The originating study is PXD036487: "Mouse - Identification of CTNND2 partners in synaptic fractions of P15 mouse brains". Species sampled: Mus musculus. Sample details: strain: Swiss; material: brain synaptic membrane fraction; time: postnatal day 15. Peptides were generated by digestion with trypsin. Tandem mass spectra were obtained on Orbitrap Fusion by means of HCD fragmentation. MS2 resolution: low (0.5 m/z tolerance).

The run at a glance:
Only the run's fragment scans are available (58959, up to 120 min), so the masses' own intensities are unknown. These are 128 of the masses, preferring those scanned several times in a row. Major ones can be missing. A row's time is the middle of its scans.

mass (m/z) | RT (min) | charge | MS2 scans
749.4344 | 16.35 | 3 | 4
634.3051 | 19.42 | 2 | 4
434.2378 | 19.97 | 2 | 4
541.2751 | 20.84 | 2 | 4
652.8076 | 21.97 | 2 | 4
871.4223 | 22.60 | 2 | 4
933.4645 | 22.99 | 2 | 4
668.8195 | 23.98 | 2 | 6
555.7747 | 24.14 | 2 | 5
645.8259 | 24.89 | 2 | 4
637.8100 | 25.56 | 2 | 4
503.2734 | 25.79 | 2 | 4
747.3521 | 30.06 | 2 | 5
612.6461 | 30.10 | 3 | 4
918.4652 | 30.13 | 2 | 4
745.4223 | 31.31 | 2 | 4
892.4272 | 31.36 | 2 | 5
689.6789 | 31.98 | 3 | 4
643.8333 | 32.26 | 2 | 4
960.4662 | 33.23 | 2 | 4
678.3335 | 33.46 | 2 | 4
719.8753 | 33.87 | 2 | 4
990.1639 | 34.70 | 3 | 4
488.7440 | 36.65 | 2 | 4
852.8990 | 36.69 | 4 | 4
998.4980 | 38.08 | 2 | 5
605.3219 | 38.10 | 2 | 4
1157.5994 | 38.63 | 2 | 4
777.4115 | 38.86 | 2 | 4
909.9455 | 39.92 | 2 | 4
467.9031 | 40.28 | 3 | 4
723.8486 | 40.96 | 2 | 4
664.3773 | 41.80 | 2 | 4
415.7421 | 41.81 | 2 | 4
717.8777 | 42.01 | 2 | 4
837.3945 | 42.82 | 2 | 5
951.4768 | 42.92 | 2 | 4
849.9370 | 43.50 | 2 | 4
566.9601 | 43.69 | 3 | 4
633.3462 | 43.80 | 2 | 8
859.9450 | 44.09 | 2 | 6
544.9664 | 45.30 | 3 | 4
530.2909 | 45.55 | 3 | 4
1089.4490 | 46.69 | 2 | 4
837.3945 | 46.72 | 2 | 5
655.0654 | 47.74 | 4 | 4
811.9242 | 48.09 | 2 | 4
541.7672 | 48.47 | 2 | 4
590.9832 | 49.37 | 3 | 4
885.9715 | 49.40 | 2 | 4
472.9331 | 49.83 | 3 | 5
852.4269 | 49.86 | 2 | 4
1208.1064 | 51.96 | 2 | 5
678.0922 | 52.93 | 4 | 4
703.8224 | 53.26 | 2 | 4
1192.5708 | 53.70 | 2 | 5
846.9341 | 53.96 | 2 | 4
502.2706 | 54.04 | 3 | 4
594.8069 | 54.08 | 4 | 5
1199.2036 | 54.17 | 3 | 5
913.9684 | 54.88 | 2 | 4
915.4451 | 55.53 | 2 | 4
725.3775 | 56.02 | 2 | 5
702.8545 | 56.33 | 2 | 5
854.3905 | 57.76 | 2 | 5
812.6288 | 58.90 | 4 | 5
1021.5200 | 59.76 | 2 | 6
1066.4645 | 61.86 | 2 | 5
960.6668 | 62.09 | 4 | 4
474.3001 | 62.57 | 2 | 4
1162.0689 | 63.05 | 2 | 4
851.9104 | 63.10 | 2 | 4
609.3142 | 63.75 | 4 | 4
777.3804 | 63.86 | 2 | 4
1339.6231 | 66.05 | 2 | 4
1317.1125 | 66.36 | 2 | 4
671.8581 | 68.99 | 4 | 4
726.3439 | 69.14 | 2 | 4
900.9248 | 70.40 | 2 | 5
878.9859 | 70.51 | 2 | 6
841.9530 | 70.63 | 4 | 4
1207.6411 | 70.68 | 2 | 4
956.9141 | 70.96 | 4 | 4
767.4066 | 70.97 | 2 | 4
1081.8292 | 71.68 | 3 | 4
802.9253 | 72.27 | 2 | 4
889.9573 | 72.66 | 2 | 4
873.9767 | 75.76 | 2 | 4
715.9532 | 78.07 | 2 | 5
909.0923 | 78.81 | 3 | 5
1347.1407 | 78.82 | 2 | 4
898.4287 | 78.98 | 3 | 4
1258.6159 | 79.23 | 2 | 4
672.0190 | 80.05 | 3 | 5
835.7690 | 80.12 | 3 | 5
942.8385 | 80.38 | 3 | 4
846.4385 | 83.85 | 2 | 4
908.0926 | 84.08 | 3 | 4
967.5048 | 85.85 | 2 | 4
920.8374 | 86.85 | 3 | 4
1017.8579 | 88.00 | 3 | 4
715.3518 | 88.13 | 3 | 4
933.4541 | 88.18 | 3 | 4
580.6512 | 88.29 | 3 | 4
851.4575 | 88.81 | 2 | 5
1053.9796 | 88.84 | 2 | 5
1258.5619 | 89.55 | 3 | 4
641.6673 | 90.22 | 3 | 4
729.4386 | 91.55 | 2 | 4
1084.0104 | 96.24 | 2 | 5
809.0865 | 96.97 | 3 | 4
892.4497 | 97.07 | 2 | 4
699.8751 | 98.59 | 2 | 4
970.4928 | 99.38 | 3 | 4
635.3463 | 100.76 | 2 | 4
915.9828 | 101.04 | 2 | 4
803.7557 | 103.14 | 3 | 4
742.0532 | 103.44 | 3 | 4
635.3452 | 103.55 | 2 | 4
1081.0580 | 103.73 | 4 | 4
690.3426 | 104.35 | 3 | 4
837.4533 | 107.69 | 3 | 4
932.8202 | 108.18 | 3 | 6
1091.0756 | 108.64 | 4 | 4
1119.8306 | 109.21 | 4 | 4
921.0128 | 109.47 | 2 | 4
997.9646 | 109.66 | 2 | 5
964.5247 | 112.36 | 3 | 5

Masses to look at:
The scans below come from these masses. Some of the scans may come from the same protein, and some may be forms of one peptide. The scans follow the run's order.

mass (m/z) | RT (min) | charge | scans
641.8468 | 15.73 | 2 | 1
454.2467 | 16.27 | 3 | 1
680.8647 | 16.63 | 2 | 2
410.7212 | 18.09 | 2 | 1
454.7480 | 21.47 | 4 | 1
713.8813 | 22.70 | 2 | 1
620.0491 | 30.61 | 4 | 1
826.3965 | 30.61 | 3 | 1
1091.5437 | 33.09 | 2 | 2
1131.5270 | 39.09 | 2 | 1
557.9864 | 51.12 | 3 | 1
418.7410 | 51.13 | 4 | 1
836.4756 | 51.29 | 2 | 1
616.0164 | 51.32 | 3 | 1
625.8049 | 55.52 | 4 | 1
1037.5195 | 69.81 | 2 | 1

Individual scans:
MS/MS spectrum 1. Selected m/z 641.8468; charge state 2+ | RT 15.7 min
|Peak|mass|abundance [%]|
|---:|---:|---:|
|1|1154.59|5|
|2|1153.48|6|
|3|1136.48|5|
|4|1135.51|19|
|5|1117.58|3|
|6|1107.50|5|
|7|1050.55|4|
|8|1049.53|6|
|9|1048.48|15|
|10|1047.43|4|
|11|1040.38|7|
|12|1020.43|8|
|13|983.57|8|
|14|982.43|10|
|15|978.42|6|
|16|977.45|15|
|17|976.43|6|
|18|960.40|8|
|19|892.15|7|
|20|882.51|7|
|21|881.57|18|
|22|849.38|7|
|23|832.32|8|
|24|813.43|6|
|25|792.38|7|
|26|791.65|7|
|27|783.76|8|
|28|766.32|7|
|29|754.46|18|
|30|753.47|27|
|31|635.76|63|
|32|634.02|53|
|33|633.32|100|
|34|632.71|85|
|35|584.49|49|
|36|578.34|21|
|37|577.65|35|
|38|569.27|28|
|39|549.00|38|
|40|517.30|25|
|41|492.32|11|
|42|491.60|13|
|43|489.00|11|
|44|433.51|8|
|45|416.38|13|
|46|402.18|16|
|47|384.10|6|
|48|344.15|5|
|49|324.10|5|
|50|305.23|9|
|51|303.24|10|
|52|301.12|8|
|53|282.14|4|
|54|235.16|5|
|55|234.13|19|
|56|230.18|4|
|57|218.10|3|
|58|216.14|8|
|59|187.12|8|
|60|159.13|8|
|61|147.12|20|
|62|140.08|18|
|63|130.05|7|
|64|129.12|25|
Ions assigned: 147.12 (y_1) | 303.24 (y_2) | 416.38 (y_3) | 517.30 (y_4) | 753.47 (y_6) | 881.57 (y_7) | 549.00 (y_9^2+) | 584.49 (y_10^2+) | 187.12 (b_2) | 301.12 (b_3) | 402.18 (b_4) | 766.32 (b_7) | 129.12 (y_1-H2O) | 384.10 (b_4-H2O) | 849.38 (b_8-H2O) | 159.13 (a_2) | 633.32 (prec-H2O^2+) | 882.51 (y_7 isotope)
Ranked matches:
1. DANTQVHTLRK, 99%
From: Formin-like protein 2 (Fmnl2, A2APV2)

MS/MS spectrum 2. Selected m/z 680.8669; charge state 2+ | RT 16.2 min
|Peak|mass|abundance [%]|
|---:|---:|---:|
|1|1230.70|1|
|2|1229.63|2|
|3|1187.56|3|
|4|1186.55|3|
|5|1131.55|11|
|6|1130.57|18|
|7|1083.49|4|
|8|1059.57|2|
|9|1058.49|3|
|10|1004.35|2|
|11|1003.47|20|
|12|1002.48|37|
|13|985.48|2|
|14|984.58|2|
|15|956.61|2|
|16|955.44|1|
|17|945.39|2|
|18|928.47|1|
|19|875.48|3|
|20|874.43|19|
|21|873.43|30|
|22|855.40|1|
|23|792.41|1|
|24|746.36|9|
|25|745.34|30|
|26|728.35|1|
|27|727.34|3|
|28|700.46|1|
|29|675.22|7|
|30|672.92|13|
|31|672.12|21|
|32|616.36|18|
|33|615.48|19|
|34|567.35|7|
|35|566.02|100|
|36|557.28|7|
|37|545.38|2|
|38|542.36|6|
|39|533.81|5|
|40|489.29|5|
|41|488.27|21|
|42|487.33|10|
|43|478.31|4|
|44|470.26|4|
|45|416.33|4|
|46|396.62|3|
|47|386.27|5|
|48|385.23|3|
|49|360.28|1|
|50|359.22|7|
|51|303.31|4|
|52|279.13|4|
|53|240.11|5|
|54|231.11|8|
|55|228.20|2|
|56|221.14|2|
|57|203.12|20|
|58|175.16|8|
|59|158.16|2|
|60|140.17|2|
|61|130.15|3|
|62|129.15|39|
Ions assigned: 175.16 (y_1) | 303.31 (y_2) | 416.33 (y_3) | 487.33 (y_4) | 873.43 (y_7) | 1002.48 (y_8) | 1130.57 (y_9) | 566.02 (y_9^2+) | 1229.63 (y_10) | 615.48 (y_10^2+) | 231.11 (b_2) | 359.22 (b_3) | 488.27 (b_4) | 1058.49 (b_9) | 1186.55 (b_10) | 158.16 (y_1-NH3) | 928.47 (b_8-NH3) | 203.12 (a_2) | 616.36 (y_5 or b_5) | 745.34 (y_6 or b_6) | 672.12 (prec-H2O^2+) | 360.28 (b_3 isotope) | 489.29 (b_4 isotope) | 1003.47 (y_8 isotope) | 1059.57 (b_9 isotope) | 1131.55 (y_9 isotope) | 1187.56 (b_10 isotope) | 1230.70 (y_10 isotope)
Ranked matches:
1. MVKEKEEAIQR, 99%
From: Formin-like protein 2 (Fmnl2, A2APV2)

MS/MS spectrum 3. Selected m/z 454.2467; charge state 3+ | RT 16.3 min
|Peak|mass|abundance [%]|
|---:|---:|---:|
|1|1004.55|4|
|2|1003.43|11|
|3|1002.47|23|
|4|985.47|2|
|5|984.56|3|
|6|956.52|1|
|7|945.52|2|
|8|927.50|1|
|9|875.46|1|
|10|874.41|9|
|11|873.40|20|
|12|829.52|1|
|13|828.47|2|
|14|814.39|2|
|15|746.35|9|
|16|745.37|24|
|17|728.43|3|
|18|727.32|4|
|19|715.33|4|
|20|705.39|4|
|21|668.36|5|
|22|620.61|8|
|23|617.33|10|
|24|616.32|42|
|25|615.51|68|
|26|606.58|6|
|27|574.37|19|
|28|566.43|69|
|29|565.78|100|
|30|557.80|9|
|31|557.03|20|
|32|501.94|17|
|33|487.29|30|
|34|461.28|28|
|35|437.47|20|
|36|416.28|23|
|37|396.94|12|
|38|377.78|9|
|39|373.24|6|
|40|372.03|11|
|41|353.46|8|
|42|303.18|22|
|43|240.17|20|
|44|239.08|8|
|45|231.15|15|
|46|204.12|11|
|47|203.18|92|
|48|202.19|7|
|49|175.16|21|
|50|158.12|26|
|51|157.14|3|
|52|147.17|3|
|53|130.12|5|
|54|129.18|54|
Same neutral mass as scan 2, in a different charge state and at about the same time. Shared peaks include scan 2's y_1, y_2, y_3, y_4, y_7, y_8, y_9^2+ and y_10^2+.
Ions assigned: 175.16 (y_1) | 303.18 (y_2) | 416.28 (y_3) | 487.29 (y_4) | 873.40 (y_7) | 437.47 (y_7^2+) | 1002.47 (y_8) | 501.94 (y_8^2+) | 565.78 (y_9^2+) | 377.78 (y_9^3+) | 615.51 (y_10^2+) | 231.15 (b_2) | 945.52 (b_8) | 157.14 (y_1-H2O) | 158.12 (y_1-NH3) | 984.56 (y_8-H2O) | 557.03 (y_9-H2O^2+) | 203.18 (a_2) | 745.37 (y_6 or b_6) | 985.47 (y_8-H2O isotope) | 1003.43 (y_8 isotope)
Ranked matches:
1. MVKEKEEAIQR, 99%
From: Formin-like protein 2 (Fmnl2, A2APV2)

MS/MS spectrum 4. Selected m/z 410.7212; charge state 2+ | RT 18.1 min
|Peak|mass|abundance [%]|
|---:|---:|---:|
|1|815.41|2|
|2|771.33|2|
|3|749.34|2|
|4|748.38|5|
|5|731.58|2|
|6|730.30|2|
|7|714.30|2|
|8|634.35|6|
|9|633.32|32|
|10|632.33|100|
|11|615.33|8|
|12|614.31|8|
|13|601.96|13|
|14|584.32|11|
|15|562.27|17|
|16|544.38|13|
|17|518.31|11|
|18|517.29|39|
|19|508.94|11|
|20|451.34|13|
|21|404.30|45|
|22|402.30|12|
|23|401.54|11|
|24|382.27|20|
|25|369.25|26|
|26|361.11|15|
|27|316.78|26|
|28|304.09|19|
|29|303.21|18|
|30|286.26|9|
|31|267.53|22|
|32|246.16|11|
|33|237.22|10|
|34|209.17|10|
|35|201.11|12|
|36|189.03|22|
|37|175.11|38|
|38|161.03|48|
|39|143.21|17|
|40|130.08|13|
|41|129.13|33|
Ions assigned: 175.11 (y_1) | 303.21 (y_2) | 404.30 (y_3) | 517.29 (y_4) | 632.33 (y_5) | 316.78 (y_5^2+) | 382.27 (y_6^2+) | 189.03 (b_2) | 304.09 (b_3) | 614.31 (y_5-H2O) | 161.03 (a_2) | 286.26 (y_2-NH3 or b_3-H2O) | 401.54 (prec-H2O^2+) | 633.32 (y_5 isotope)
Ranked matches:
1. GMDLTKR, 99%
From: Formin-like protein 2 (Fmnl2, A2APV2)

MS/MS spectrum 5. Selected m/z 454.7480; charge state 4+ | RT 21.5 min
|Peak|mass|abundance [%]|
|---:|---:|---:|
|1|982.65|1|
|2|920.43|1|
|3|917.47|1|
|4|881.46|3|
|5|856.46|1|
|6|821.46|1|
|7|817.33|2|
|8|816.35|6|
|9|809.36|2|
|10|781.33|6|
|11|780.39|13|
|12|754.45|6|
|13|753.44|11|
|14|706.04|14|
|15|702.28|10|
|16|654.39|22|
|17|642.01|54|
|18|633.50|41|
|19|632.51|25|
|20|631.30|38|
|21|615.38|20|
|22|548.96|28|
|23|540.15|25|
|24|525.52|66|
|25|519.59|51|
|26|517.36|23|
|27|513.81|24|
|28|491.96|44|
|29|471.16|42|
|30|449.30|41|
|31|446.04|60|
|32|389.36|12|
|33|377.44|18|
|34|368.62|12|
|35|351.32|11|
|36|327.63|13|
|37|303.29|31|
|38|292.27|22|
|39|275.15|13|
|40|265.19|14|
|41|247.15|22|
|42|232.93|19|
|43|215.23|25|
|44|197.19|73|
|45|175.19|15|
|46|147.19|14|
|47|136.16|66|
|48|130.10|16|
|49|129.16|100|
Against scan 1, this peptide measures about 533.28 Da heavier. Recurring here: scan 1's y_1, y_2, y_4, y_6, y_7 and y_9^2+.
Ions assigned: 147.19 (y_1) | 303.29 (y_2) | 517.36 (y_4) | 654.39 (y_5) | 327.63 (y_5^2+) | 753.44 (y_6) | 377.44 (y_6^2+) | 881.46 (y_7) | 982.65 (y_8) | 491.96 (y_8^2+) | 548.96 (y_9^2+) | 642.01 (y_11^2+) | 706.04 (y_12^2+) | 471.16 (y_12^3+) | 525.52 (y_13^3+) | 129.16 (y_1-H2O) | 631.30 (b_5-H2O) | 702.28 (b_6-H2O) | 816.35 (b_7-H2O) | 215.23 (a_2) | 136.16 (immonium Y) | 754.45 (y_6 isotope) | 817.33 (b_7-H2O isotope)
Ranked matches:
1. EIYKDANTQVHTLRK, 99%
From: Formin-like protein 2 (Fmnl2, A2APV2)

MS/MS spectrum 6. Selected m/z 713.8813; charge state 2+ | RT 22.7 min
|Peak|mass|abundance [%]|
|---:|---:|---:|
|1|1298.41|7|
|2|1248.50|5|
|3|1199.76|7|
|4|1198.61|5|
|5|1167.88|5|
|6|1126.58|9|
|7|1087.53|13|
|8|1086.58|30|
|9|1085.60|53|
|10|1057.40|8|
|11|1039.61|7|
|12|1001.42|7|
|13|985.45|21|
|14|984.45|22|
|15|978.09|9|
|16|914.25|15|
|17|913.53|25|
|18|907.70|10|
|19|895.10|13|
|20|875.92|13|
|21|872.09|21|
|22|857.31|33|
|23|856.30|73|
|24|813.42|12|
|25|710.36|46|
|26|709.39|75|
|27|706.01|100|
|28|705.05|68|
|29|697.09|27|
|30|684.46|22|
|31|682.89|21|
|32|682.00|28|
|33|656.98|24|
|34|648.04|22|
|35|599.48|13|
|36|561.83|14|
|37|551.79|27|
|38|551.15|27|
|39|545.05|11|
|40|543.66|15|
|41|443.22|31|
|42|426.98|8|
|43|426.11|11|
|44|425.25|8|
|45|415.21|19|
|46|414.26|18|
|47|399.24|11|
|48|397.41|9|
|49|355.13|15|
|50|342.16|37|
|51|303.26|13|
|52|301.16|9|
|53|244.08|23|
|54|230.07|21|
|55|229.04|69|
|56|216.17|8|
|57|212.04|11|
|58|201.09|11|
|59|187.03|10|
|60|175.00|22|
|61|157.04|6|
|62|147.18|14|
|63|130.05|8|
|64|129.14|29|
Ions assigned: 175.00 (y_1) | 399.24 (y_3) | 709.39 (y_6) | 355.13 (y_6^2+) | 856.30 (y_7) | 984.45 (y_8) | 1085.60 (y_9) | 1198.61 (y_10) | 656.98 (y_11^2+) | 229.04 (b_2) | 342.16 (b_3) | 443.22 (b_4) | 157.04 (y_1-H2O) | 244.08 (y_2-H2O) | 212.04 (b_2-NH3) | 425.25 (b_4-H2O) | 426.11 (b_4-NH3) | 201.09 (a_2) | 415.21 (a_4) | 705.05 (prec-H2O^2+) | 857.31 (y_7 isotope) | 1086.58 (y_9 isotope)
Ranked matches:
1. NNITKFPNVHSR, 99%
From: Formin-like protein 2 (Fmnl2, A2APV2)

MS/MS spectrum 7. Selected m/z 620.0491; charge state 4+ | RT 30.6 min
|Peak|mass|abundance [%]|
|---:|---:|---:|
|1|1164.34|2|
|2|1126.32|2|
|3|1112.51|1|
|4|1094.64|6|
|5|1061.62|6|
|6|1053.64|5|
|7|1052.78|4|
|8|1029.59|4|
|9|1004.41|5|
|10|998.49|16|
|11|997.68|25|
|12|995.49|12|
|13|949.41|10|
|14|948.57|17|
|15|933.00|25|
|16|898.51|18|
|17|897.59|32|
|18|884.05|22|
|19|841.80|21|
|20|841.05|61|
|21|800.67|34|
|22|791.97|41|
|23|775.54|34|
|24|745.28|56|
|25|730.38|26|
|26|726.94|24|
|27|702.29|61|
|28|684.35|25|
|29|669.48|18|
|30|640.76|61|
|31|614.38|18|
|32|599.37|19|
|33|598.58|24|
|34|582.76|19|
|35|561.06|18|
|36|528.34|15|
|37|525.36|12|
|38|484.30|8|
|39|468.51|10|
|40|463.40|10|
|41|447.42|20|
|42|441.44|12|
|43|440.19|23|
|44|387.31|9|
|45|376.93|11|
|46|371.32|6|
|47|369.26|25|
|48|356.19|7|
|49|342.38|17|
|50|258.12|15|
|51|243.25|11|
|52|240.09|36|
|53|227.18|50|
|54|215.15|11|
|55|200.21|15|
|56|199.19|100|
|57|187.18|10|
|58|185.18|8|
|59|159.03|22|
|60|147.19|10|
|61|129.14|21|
Ions assigned: 147.19 (y_1) | 342.38 (y_6^2+) | 525.36 (y_9^2+) | 1164.34 (y_10) | 582.76 (y_10^2+) | 775.54 (y_13^2+) | 841.05 (y_14^2+) | 561.06 (y_14^3+) | 933.00 (y_16^2+) | 997.68 (y_17^2+) | 1061.62 (y_18^2+) | 1126.32 (y_19^2+) | 227.18 (b_2) | 356.19 (b_3) | 484.30 (b_4) | 684.35 (b_6) | 129.14 (y_1-H2O) | 376.93 (y_7-H3PO4^2+) | 791.97 (y_14-H3PO4^2+) | 884.05 (y_16-H3PO4^2+) | 948.57 (y_17-H3PO4^2+) | 199.19 (a_2) | 1029.59 (a_9) | 745.28 (b_20-H3PO4^3+ or y_19-H2O^3+) | 897.59 (y_15^2+ or b_16-H3PO4^2+)
Ranked matches:
1. LLEQEALMEQQDAKS[Phospho]PSHKSK, 60%
2. LLEQEALMEQQDAKSPSHKS[Phospho]K, 15%
3. LLEQEALMEQQDAKSPS[Phospho]HKSK, 10%
Positional isomers that this scan does not fully resolve.
From: Formin-like protein 2 (Fmnl2, A2APV2)

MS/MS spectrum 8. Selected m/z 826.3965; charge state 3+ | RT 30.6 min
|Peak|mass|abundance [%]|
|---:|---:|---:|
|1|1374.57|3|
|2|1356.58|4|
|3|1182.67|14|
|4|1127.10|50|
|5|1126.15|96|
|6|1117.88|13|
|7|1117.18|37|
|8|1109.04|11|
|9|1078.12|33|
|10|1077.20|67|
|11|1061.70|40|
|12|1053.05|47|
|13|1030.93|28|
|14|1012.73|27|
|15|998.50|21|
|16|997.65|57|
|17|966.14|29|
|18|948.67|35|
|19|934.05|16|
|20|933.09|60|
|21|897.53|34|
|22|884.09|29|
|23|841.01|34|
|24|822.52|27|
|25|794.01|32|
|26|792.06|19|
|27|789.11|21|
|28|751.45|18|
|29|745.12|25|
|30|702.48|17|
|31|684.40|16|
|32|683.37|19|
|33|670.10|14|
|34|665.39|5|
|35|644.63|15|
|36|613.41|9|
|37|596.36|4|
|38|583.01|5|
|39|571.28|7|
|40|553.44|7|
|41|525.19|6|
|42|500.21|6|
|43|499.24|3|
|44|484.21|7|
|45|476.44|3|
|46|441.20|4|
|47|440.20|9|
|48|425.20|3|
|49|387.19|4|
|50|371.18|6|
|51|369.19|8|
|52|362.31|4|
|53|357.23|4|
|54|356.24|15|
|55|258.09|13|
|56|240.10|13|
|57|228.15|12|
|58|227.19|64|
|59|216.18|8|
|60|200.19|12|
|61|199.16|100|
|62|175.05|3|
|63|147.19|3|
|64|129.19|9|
Ions assigned: 147.19 (y_1) | 362.31 (y_3) | 499.24 (y_4) | 683.37 (y_6) | 525.19 (y_9^2+) | 583.01 (y_10^2+) | 841.01 (y_14^2+) | 933.09 (y_16^2+) | 997.65 (y_17^2+) | 1061.70 (y_18^2+) | 1126.15 (y_19^2+) | 751.45 (y_19^3+) | 1182.67 (y_20^2+) | 789.11 (y_20^3+) | 227.19 (b_2) | 356.24 (b_3) | 484.21 (b_4) | 613.41 (b_5) | 129.19 (y_1-H2O) | 216.18 (y_2-H2O) | 476.44 (y_9-H3PO4^2+) | 792.06 (y_14-H3PO4^2+) | 884.09 (y_16-H3PO4^2+) | 948.67 (y_17-H3PO4^2+) | 1012.73 (y_18-H3PO4^2+) | 1077.20 (y_19-H3PO4^2+) | 596.36 (b_5-NH3) | 1117.18 (b_20-H3PO4^2+) | 199.16 (a_2) | 745.12 (y_19-H2O^3+ or b_20-H3PO4^3+) | 897.53 (y_15^2+ or b_16-H3PO4^2+) | 794.01 (prec-H3PO4^3+) | 357.23 (b_3 isotope)
Ranked matches:
1. LLEQEALMEQQDAKS[Phospho]PSHKSK, 90%
From: Formin-like protein 2 (Fmnl2, A2APV2)

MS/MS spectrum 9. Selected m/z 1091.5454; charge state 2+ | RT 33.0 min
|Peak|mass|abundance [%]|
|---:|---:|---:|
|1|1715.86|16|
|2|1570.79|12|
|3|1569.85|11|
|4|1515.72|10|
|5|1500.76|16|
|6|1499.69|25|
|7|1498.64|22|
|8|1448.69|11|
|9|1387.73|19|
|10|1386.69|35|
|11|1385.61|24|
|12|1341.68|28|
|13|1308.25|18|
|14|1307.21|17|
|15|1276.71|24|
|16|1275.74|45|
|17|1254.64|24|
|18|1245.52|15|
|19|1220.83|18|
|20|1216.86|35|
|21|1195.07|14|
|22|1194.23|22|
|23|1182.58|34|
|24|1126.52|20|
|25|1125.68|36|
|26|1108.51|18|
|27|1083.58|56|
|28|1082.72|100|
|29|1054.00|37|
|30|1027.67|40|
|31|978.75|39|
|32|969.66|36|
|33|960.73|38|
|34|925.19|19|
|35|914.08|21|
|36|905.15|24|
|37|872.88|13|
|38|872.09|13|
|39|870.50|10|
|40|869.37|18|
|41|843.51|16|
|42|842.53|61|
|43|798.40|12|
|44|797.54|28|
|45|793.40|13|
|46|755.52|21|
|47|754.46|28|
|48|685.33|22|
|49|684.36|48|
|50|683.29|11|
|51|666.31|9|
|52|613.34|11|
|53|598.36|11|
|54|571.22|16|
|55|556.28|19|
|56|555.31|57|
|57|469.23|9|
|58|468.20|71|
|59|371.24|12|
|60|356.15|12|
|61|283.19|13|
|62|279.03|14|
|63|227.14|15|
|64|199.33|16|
Compared with scan 8, this peptide measures about 295.09 Da lighter. The peaks in common include that scan's b_2, b_3 and b_5. Shifted by that mass, divided by the ion's charge: that scan's y_18^2+ to 914.08 (y_16^2+ here), y_19^2+ to 978.75 (y_17^2+ here).
Ions assigned: 371.24 (y_3) | 468.20 (y_4) | 555.31 (y_5) | 683.29 (y_6) | 754.46 (y_7) | 869.37 (y_8) | 1125.68 (y_10) | 1254.64 (y_11) | 1385.61 (y_12) | 1498.64 (y_13) | 1569.85 (y_14) | 914.08 (y_16^2+) | 978.75 (y_17^2+) | 227.14 (b_2) | 356.15 (b_3) | 613.34 (b_5) | 684.36 (b_6) | 797.54 (b_7) | 1499.69 (b_13) | 1108.51 (y_10-NH3) | 905.15 (y_16-H2O^2+) | 969.66 (y_17-H2O^2+) | 199.33 (a_2) | 666.31 (b_6-H2O or y_6-NH3) | 1082.72 (prec-H2O^2+) | 469.23 (y_4 isotope) | 556.28 (y_5 isotope) | 685.33 (b_6 isotope) | 798.40 (b_7 isotope) | 870.50 (y_8 isotope) | 1126.52 (y_10 isotope) | 1500.76 (b_13 isotope) | 1570.79 (y_14 isotope)
Ranked matches:
1. LLEQEALMEQQDAKSPSHK, 99%
From: Formin-like protein 2 (Fmnl2, A2APV2)

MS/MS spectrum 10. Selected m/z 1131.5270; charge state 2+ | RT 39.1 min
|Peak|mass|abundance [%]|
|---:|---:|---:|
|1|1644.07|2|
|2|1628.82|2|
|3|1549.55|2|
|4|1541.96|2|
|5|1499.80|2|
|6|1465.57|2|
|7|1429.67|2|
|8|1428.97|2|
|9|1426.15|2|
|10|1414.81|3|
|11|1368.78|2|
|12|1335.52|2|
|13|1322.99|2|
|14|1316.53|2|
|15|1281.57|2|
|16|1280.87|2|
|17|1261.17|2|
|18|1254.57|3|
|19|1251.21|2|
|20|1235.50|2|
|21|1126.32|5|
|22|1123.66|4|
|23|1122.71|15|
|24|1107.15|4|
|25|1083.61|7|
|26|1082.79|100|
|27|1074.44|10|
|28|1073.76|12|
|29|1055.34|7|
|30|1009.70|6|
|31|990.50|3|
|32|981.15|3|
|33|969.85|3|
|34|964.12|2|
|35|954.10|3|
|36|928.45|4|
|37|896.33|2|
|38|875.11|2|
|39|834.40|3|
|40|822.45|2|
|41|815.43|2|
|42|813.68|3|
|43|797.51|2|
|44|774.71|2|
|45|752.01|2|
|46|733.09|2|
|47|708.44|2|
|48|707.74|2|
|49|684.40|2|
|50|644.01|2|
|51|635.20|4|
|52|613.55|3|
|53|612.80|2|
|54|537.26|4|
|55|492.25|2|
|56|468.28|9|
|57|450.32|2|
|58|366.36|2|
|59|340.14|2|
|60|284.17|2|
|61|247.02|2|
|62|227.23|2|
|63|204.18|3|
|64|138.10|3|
Against scan 9, this peptide measures about 79.96 Da heavier. Recurring here: scan 9's b_13 and y_4. Shifted by that mass, divided by the ion's charge: scan 9's y_5 to 635.20, y_7 to 834.40, y_12 to 1465.57, y_16^2+ to 954.10.
Ions assigned: 284.17 (y_2) | 468.28 (y_4) | 635.20 (y_5) | 834.40 (y_7) | 1465.57 (y_12) | 954.10 (y_16^2+) | 928.45 (b_8) | 1499.80 (b_13) | 537.26 (y_5-H3PO4) | 1316.53 (y_11-H2O) | 1082.79 (prec-H3PO4^2+) | 1122.71 (prec-H2O^2+)
Ranked matches:
1. LLEQEALMEQQDAKS[Phospho]PSHK, 95%
From: Formin-like protein 2 (Fmnl2, A2APV2)

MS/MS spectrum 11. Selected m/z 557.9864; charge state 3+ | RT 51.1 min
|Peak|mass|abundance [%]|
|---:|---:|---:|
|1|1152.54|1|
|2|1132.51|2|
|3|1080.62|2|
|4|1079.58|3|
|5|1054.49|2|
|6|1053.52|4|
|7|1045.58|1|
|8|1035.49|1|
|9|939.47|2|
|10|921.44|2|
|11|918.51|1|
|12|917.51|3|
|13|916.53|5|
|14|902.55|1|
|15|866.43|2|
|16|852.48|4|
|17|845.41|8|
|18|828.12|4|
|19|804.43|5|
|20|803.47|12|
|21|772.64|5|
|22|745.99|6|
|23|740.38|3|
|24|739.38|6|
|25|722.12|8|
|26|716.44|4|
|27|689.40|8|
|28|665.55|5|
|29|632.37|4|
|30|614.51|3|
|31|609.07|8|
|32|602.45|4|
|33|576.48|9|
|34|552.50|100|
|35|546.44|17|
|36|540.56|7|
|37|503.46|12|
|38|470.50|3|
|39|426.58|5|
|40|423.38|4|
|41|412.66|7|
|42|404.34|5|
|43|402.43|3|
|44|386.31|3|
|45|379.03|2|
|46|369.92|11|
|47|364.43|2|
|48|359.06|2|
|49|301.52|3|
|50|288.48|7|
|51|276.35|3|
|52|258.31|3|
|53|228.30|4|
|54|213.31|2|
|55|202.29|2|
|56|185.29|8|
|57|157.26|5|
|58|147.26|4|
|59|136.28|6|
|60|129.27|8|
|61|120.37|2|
Ions assigned: 147.26 (y_1) | 276.35 (y_2) | 404.34 (y_3) | 503.46 (y_4) | 602.45 (y_5) | 716.44 (y_6) | 803.47 (y_7) | 402.43 (y_7^2+) | 916.53 (y_8) | 1079.58 (y_9) | 540.56 (y_9^2+) | 609.07 (y_10^2+) | 665.55 (y_11^2+) | 722.12 (y_12^2+) | 772.64 (y_13^2+) | 386.31 (y_3-H2O) | 739.38 (b_6-NH3) | 369.92 (b_6-H2O^2+) | 202.29 (a_2) | 576.48 (b_10-H2O^2+ or b_5-NH3) | 136.28 (immonium Y) | 740.38 (b_6-NH3 isotope) | 804.43 (y_7 isotope) | 917.51 (y_8 isotope) | 1080.62 (y_9 isotope)
Ranked matches:
1. QTLLHYISNVVKEK, 99%
From: Formin-like protein 2 (Fmnl2, A2APV2)

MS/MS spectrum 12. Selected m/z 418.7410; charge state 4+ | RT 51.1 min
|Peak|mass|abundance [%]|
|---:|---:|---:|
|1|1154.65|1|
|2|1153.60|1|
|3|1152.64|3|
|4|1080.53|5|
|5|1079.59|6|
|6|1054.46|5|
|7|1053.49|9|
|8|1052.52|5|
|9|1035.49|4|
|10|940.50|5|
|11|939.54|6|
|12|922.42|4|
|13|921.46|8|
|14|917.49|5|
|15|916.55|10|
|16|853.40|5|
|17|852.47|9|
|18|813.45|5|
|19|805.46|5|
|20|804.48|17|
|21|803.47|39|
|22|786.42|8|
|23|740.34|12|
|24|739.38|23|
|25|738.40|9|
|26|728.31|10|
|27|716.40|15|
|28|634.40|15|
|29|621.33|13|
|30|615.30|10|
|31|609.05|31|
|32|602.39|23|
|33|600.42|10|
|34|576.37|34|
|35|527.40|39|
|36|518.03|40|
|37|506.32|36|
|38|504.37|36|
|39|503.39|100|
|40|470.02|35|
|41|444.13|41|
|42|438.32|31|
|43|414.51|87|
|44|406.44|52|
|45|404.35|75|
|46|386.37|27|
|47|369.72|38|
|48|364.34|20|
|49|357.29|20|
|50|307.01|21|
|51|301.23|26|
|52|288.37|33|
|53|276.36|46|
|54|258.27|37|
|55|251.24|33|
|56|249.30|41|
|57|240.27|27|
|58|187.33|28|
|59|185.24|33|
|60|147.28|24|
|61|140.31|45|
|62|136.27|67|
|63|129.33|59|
Same neutral mass as scan 11, in a different charge state and at about the same time. The peaks in common include that scan's y_3, y_4, y_5, y_6, y_7, y_8, y_9 and y_10^2+.
Ions assigned: 147.28 (y_1) | 276.36 (y_2) | 404.35 (y_3) | 503.39 (y_4) | 602.39 (y_5) | 716.40 (y_6) | 803.47 (y_7) | 916.55 (y_8) | 1079.59 (y_9) | 609.05 (y_10^2+) | 406.44 (y_10^3+) | 444.13 (y_11^3+) | 386.37 (y_3-H2O) | 786.42 (y_7-NH3) | 738.40 (b_6-H2O) | 739.38 (b_6-NH3) | 939.54 (b_8-NH3) | 470.02 (b_8-H2O^2+) | 1052.52 (b_9-H2O) | 1152.64 (b_10-NH3) | 576.37 (b_10-H2O^2+ or b_5-NH3) | 414.51 (prec-H2O^4+) | 136.27 (immonium Y) | 504.37 (y_4 isotope) | 740.34 (b_6-NH3 isotope) | 804.48 (y_7 isotope) | 917.49 (y_8 isotope) | 1080.53 (y_9 isotope) | 1153.60 (b_10-NH3 isotope)
Ranked matches:
1. QTLLHYISNVVKEK, 99%
From: Formin-like protein 2 (Fmnl2, A2APV2)

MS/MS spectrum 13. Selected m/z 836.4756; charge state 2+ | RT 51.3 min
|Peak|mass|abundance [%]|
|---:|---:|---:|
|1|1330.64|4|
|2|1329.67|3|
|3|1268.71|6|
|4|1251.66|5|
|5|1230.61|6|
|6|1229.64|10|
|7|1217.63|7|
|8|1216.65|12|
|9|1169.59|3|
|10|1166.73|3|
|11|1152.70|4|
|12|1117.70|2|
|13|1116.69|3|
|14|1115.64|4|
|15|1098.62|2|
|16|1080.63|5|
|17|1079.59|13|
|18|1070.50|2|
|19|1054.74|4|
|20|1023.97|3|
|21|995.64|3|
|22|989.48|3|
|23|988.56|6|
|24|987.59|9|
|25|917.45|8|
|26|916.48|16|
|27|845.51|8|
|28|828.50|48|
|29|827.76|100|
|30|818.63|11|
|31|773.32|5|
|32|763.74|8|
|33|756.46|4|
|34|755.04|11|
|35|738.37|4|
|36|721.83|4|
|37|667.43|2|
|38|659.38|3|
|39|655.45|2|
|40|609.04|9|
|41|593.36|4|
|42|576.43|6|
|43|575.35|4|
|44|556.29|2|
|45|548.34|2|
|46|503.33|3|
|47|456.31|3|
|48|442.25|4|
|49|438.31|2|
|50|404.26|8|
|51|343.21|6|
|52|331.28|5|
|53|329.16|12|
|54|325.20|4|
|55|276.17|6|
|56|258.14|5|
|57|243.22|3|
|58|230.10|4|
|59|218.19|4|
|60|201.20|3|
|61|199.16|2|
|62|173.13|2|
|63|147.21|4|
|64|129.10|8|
The same neutral mass as scan 11, at another charge and at about the same time. Recurring here: scan 11's y_1, y_2, y_3, y_4, y_8, y_9 and y_10^2+.
Ions assigned: 147.21 (y_1) | 276.17 (y_2) | 404.26 (y_3) | 503.33 (y_4) | 916.48 (y_8) | 1079.59 (y_9) | 1216.65 (y_10) | 609.04 (y_10^2+) | 1329.67 (y_11) | 230.10 (b_2) | 343.21 (b_3) | 456.31 (b_4) | 593.36 (b_5) | 756.46 (b_6) | 1070.50 (b_9) | 1169.59 (b_10) | 1268.71 (b_11) | 129.10 (y_1-H2O) | 258.14 (y_2-H2O) | 325.20 (b_3-H2O) | 438.31 (b_4-H2O) | 575.35 (b_5-H2O) | 738.37 (b_6-H2O) | 1152.70 (b_10-NH3) | 1251.66 (b_11-NH3) | 827.76 (prec-H2O^2+) | 917.45 (y_8 isotope) | 1080.63 (y_9 isotope) | 1217.63 (y_10 isotope)
Ranked matches:
1. QTLLHYISNVVKEK, 99%
From: Formin-like protein 2 (Fmnl2, A2APV2)

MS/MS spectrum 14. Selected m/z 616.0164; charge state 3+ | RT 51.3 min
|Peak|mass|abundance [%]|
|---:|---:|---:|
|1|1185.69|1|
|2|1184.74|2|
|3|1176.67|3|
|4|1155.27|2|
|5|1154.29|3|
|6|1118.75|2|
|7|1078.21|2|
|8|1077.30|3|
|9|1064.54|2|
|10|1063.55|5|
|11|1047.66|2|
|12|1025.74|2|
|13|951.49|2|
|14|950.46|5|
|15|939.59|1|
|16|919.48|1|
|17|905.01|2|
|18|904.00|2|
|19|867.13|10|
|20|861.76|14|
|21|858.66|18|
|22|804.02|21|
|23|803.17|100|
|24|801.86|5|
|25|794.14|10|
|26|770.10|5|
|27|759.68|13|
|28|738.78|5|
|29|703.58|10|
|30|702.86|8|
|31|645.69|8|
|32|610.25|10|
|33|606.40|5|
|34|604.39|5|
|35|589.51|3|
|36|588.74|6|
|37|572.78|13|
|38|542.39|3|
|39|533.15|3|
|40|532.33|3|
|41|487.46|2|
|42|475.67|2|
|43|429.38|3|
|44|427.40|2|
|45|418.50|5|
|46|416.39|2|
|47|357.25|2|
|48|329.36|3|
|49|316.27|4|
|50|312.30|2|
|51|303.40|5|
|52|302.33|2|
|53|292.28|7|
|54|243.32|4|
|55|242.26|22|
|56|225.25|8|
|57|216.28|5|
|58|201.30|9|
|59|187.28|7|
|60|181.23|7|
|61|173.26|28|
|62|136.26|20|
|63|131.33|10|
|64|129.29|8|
Ions assigned: 303.40 (y_2) | 606.40 (y_5) | 950.46 (y_8) | 1063.55 (y_9) | 532.33 (y_9^2+) | 1176.67 (y_10) | 588.74 (y_10^2+) | 645.69 (y_11^2+) | 702.86 (y_12^2+) | 759.68 (y_13^2+) | 803.17 (y_14^2+) | 867.13 (y_15^2+) | 242.26 (b_2) | 329.36 (b_3) | 794.14 (y_14-H2O^2+) | 225.25 (b_2-NH3) | 610.25 (prec-H2O^3+) | 951.49 (y_8 isotope) | 1064.54 (y_9 isotope)
Ranked matches:
1. LQSLDLLLDTKSTDRK, 99%
From: Formin-like protein 2 (Fmnl2, A2APV2) (or a close relative)

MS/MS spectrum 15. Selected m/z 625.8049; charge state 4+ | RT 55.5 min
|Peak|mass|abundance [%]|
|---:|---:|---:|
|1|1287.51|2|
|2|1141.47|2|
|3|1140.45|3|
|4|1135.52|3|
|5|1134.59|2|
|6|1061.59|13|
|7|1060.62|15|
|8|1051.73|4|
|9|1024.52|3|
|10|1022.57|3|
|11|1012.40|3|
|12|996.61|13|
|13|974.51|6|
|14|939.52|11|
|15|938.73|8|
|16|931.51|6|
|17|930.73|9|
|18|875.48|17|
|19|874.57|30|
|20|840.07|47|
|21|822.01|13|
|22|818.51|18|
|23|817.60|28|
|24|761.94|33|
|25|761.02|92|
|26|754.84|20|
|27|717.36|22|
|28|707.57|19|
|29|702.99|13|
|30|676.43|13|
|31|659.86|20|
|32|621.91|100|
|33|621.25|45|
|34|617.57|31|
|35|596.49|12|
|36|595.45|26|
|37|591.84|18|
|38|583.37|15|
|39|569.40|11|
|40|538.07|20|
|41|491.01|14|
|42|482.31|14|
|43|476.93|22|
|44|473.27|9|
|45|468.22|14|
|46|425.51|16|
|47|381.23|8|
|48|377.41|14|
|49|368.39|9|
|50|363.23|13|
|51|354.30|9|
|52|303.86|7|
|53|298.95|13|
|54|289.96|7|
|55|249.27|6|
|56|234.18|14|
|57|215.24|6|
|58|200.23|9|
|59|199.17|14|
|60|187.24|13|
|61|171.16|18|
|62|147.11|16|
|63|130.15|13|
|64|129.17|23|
Ions assigned: 147.11 (y_1) | 234.18 (y_2) | 381.23 (y_3) | 538.07 (y_8^2+) | 595.45 (y_9^2+) | 659.86 (y_10^2+) | 717.36 (y_11^2+) | 761.02 (y_12^2+) | 817.60 (y_13^2+) | 874.57 (y_14^2+) | 938.73 (y_15^2+) | 377.41 (b_6^2+) | 491.01 (b_8^2+) | 591.84 (b_10^2+) | 996.61 (b_16^2+) | 1060.62 (b_17^2+) | 707.57 (b_17^3+) | 129.17 (y_1-H2O) | 363.23 (y_3-H2O) | 1051.73 (b_17-H2O^2+)
Ranked matches:
1. ERKPLENLSDEDRFMMQFSK, 99%
From: Formin-like protein 2 (Fmnl2, A2APV2)

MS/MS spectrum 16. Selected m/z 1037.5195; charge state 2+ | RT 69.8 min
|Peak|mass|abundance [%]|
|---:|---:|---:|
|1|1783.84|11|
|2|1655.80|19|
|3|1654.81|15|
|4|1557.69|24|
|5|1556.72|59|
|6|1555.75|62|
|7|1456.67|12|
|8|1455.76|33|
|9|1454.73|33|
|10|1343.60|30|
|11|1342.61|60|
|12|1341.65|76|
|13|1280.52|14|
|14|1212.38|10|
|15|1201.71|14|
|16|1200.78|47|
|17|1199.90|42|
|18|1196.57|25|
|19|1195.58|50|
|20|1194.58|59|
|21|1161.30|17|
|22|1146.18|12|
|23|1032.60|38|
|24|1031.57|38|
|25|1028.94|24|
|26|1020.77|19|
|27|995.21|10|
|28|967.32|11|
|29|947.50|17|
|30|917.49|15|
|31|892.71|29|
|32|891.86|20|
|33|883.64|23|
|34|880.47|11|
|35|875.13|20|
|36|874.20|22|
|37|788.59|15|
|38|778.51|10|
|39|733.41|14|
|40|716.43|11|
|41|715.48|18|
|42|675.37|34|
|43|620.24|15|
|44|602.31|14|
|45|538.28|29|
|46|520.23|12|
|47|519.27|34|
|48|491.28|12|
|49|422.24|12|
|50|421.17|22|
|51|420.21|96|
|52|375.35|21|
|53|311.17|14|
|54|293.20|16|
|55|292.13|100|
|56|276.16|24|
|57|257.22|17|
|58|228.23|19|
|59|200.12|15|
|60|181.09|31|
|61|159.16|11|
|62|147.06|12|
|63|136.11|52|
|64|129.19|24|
Ions assigned: 147.06 (y_1) | 276.16 (y_2) | 375.35 (y_3) | 538.28 (y_4) | 675.37 (y_5) | 788.59 (y_6) | 917.49 (y_7) | 1031.57 (y_8) | 1194.58 (y_9) | 1341.65 (y_10) | 1454.73 (y_11) | 1555.75 (y_12) | 778.51 (y_12^2+) | 1654.81 (y_13) | 891.86 (y_14^2+) | 292.13 (b_2) | 420.21 (b_3) | 519.27 (b_4) | 620.24 (b_5) | 733.41 (b_6) | 880.47 (b_7) | 129.19 (y_1-H2O) | 602.31 (b_5-H2O) | 715.48 (b_6-H2O) | 491.28 (a_4) | 421.17 (b_3 isotope) | 1195.58 (y_9 isotope) | 1342.61 (y_10 isotope) | 1455.76 (y_11 isotope) | 1556.72 (y_12 isotope) | 1655.80 (y_13 isotope)
Ranked matches:
1. YQQVTLFYNELHYVEK, 99%
From: Formin-like protein 2 (Fmnl2, A2APV2)

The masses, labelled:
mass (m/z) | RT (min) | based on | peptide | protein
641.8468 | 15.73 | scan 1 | DANTQVHTLRK | Fmnl2
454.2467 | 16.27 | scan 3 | MVKEKEEAIQR | Fmnl2
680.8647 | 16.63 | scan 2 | MVKEKEEAIQR | Fmnl2
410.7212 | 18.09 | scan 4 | GMDLTKR | Fmnl2
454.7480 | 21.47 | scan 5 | EIYKDANTQVHTLRK | Fmnl2
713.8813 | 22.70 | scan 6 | NNITKFPNVHSR | Fmnl2
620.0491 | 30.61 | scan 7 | LLEQEALMEQQDAKS[Phospho]PSHKSK (site uncertain) | Fmnl2
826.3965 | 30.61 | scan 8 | LLEQEALMEQQDAKS[Phospho]PSHKSK | Fmnl2
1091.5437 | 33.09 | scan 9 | LLEQEALMEQQDAKSPSHK | Fmnl2
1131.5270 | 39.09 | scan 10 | LLEQEALMEQQDAKS[Phospho]PSHK | Fmnl2
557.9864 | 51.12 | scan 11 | QTLLHYISNVVKEK | Fmnl2
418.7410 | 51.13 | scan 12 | QTLLHYISNVVKEK | Fmnl2
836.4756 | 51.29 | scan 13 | QTLLHYISNVVKEK | Fmnl2
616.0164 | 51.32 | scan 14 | LQSLDLLLDTKSTDRK | Fmnl2 (or a close relative)
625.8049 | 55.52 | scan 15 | ERKPLENLSDEDRFMMQFSK | Fmnl2
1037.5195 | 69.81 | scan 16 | YQQVTLFYNELHYVEK | Fmnl2

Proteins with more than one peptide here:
- Scans 1, 2, 3, 4, 5, 6, 7, 8, 9, 10, 11, 12, 13, 14, 15 and 16: 11 peptides of Formin-like protein 2 (Fmnl2, A2APV2). These scans cover residues 439-464, 754-773, 844-889, 908-914, 1001-1021 and 1060-1071 of its 1086 residues. 1 of the peptides could also come from a close relative.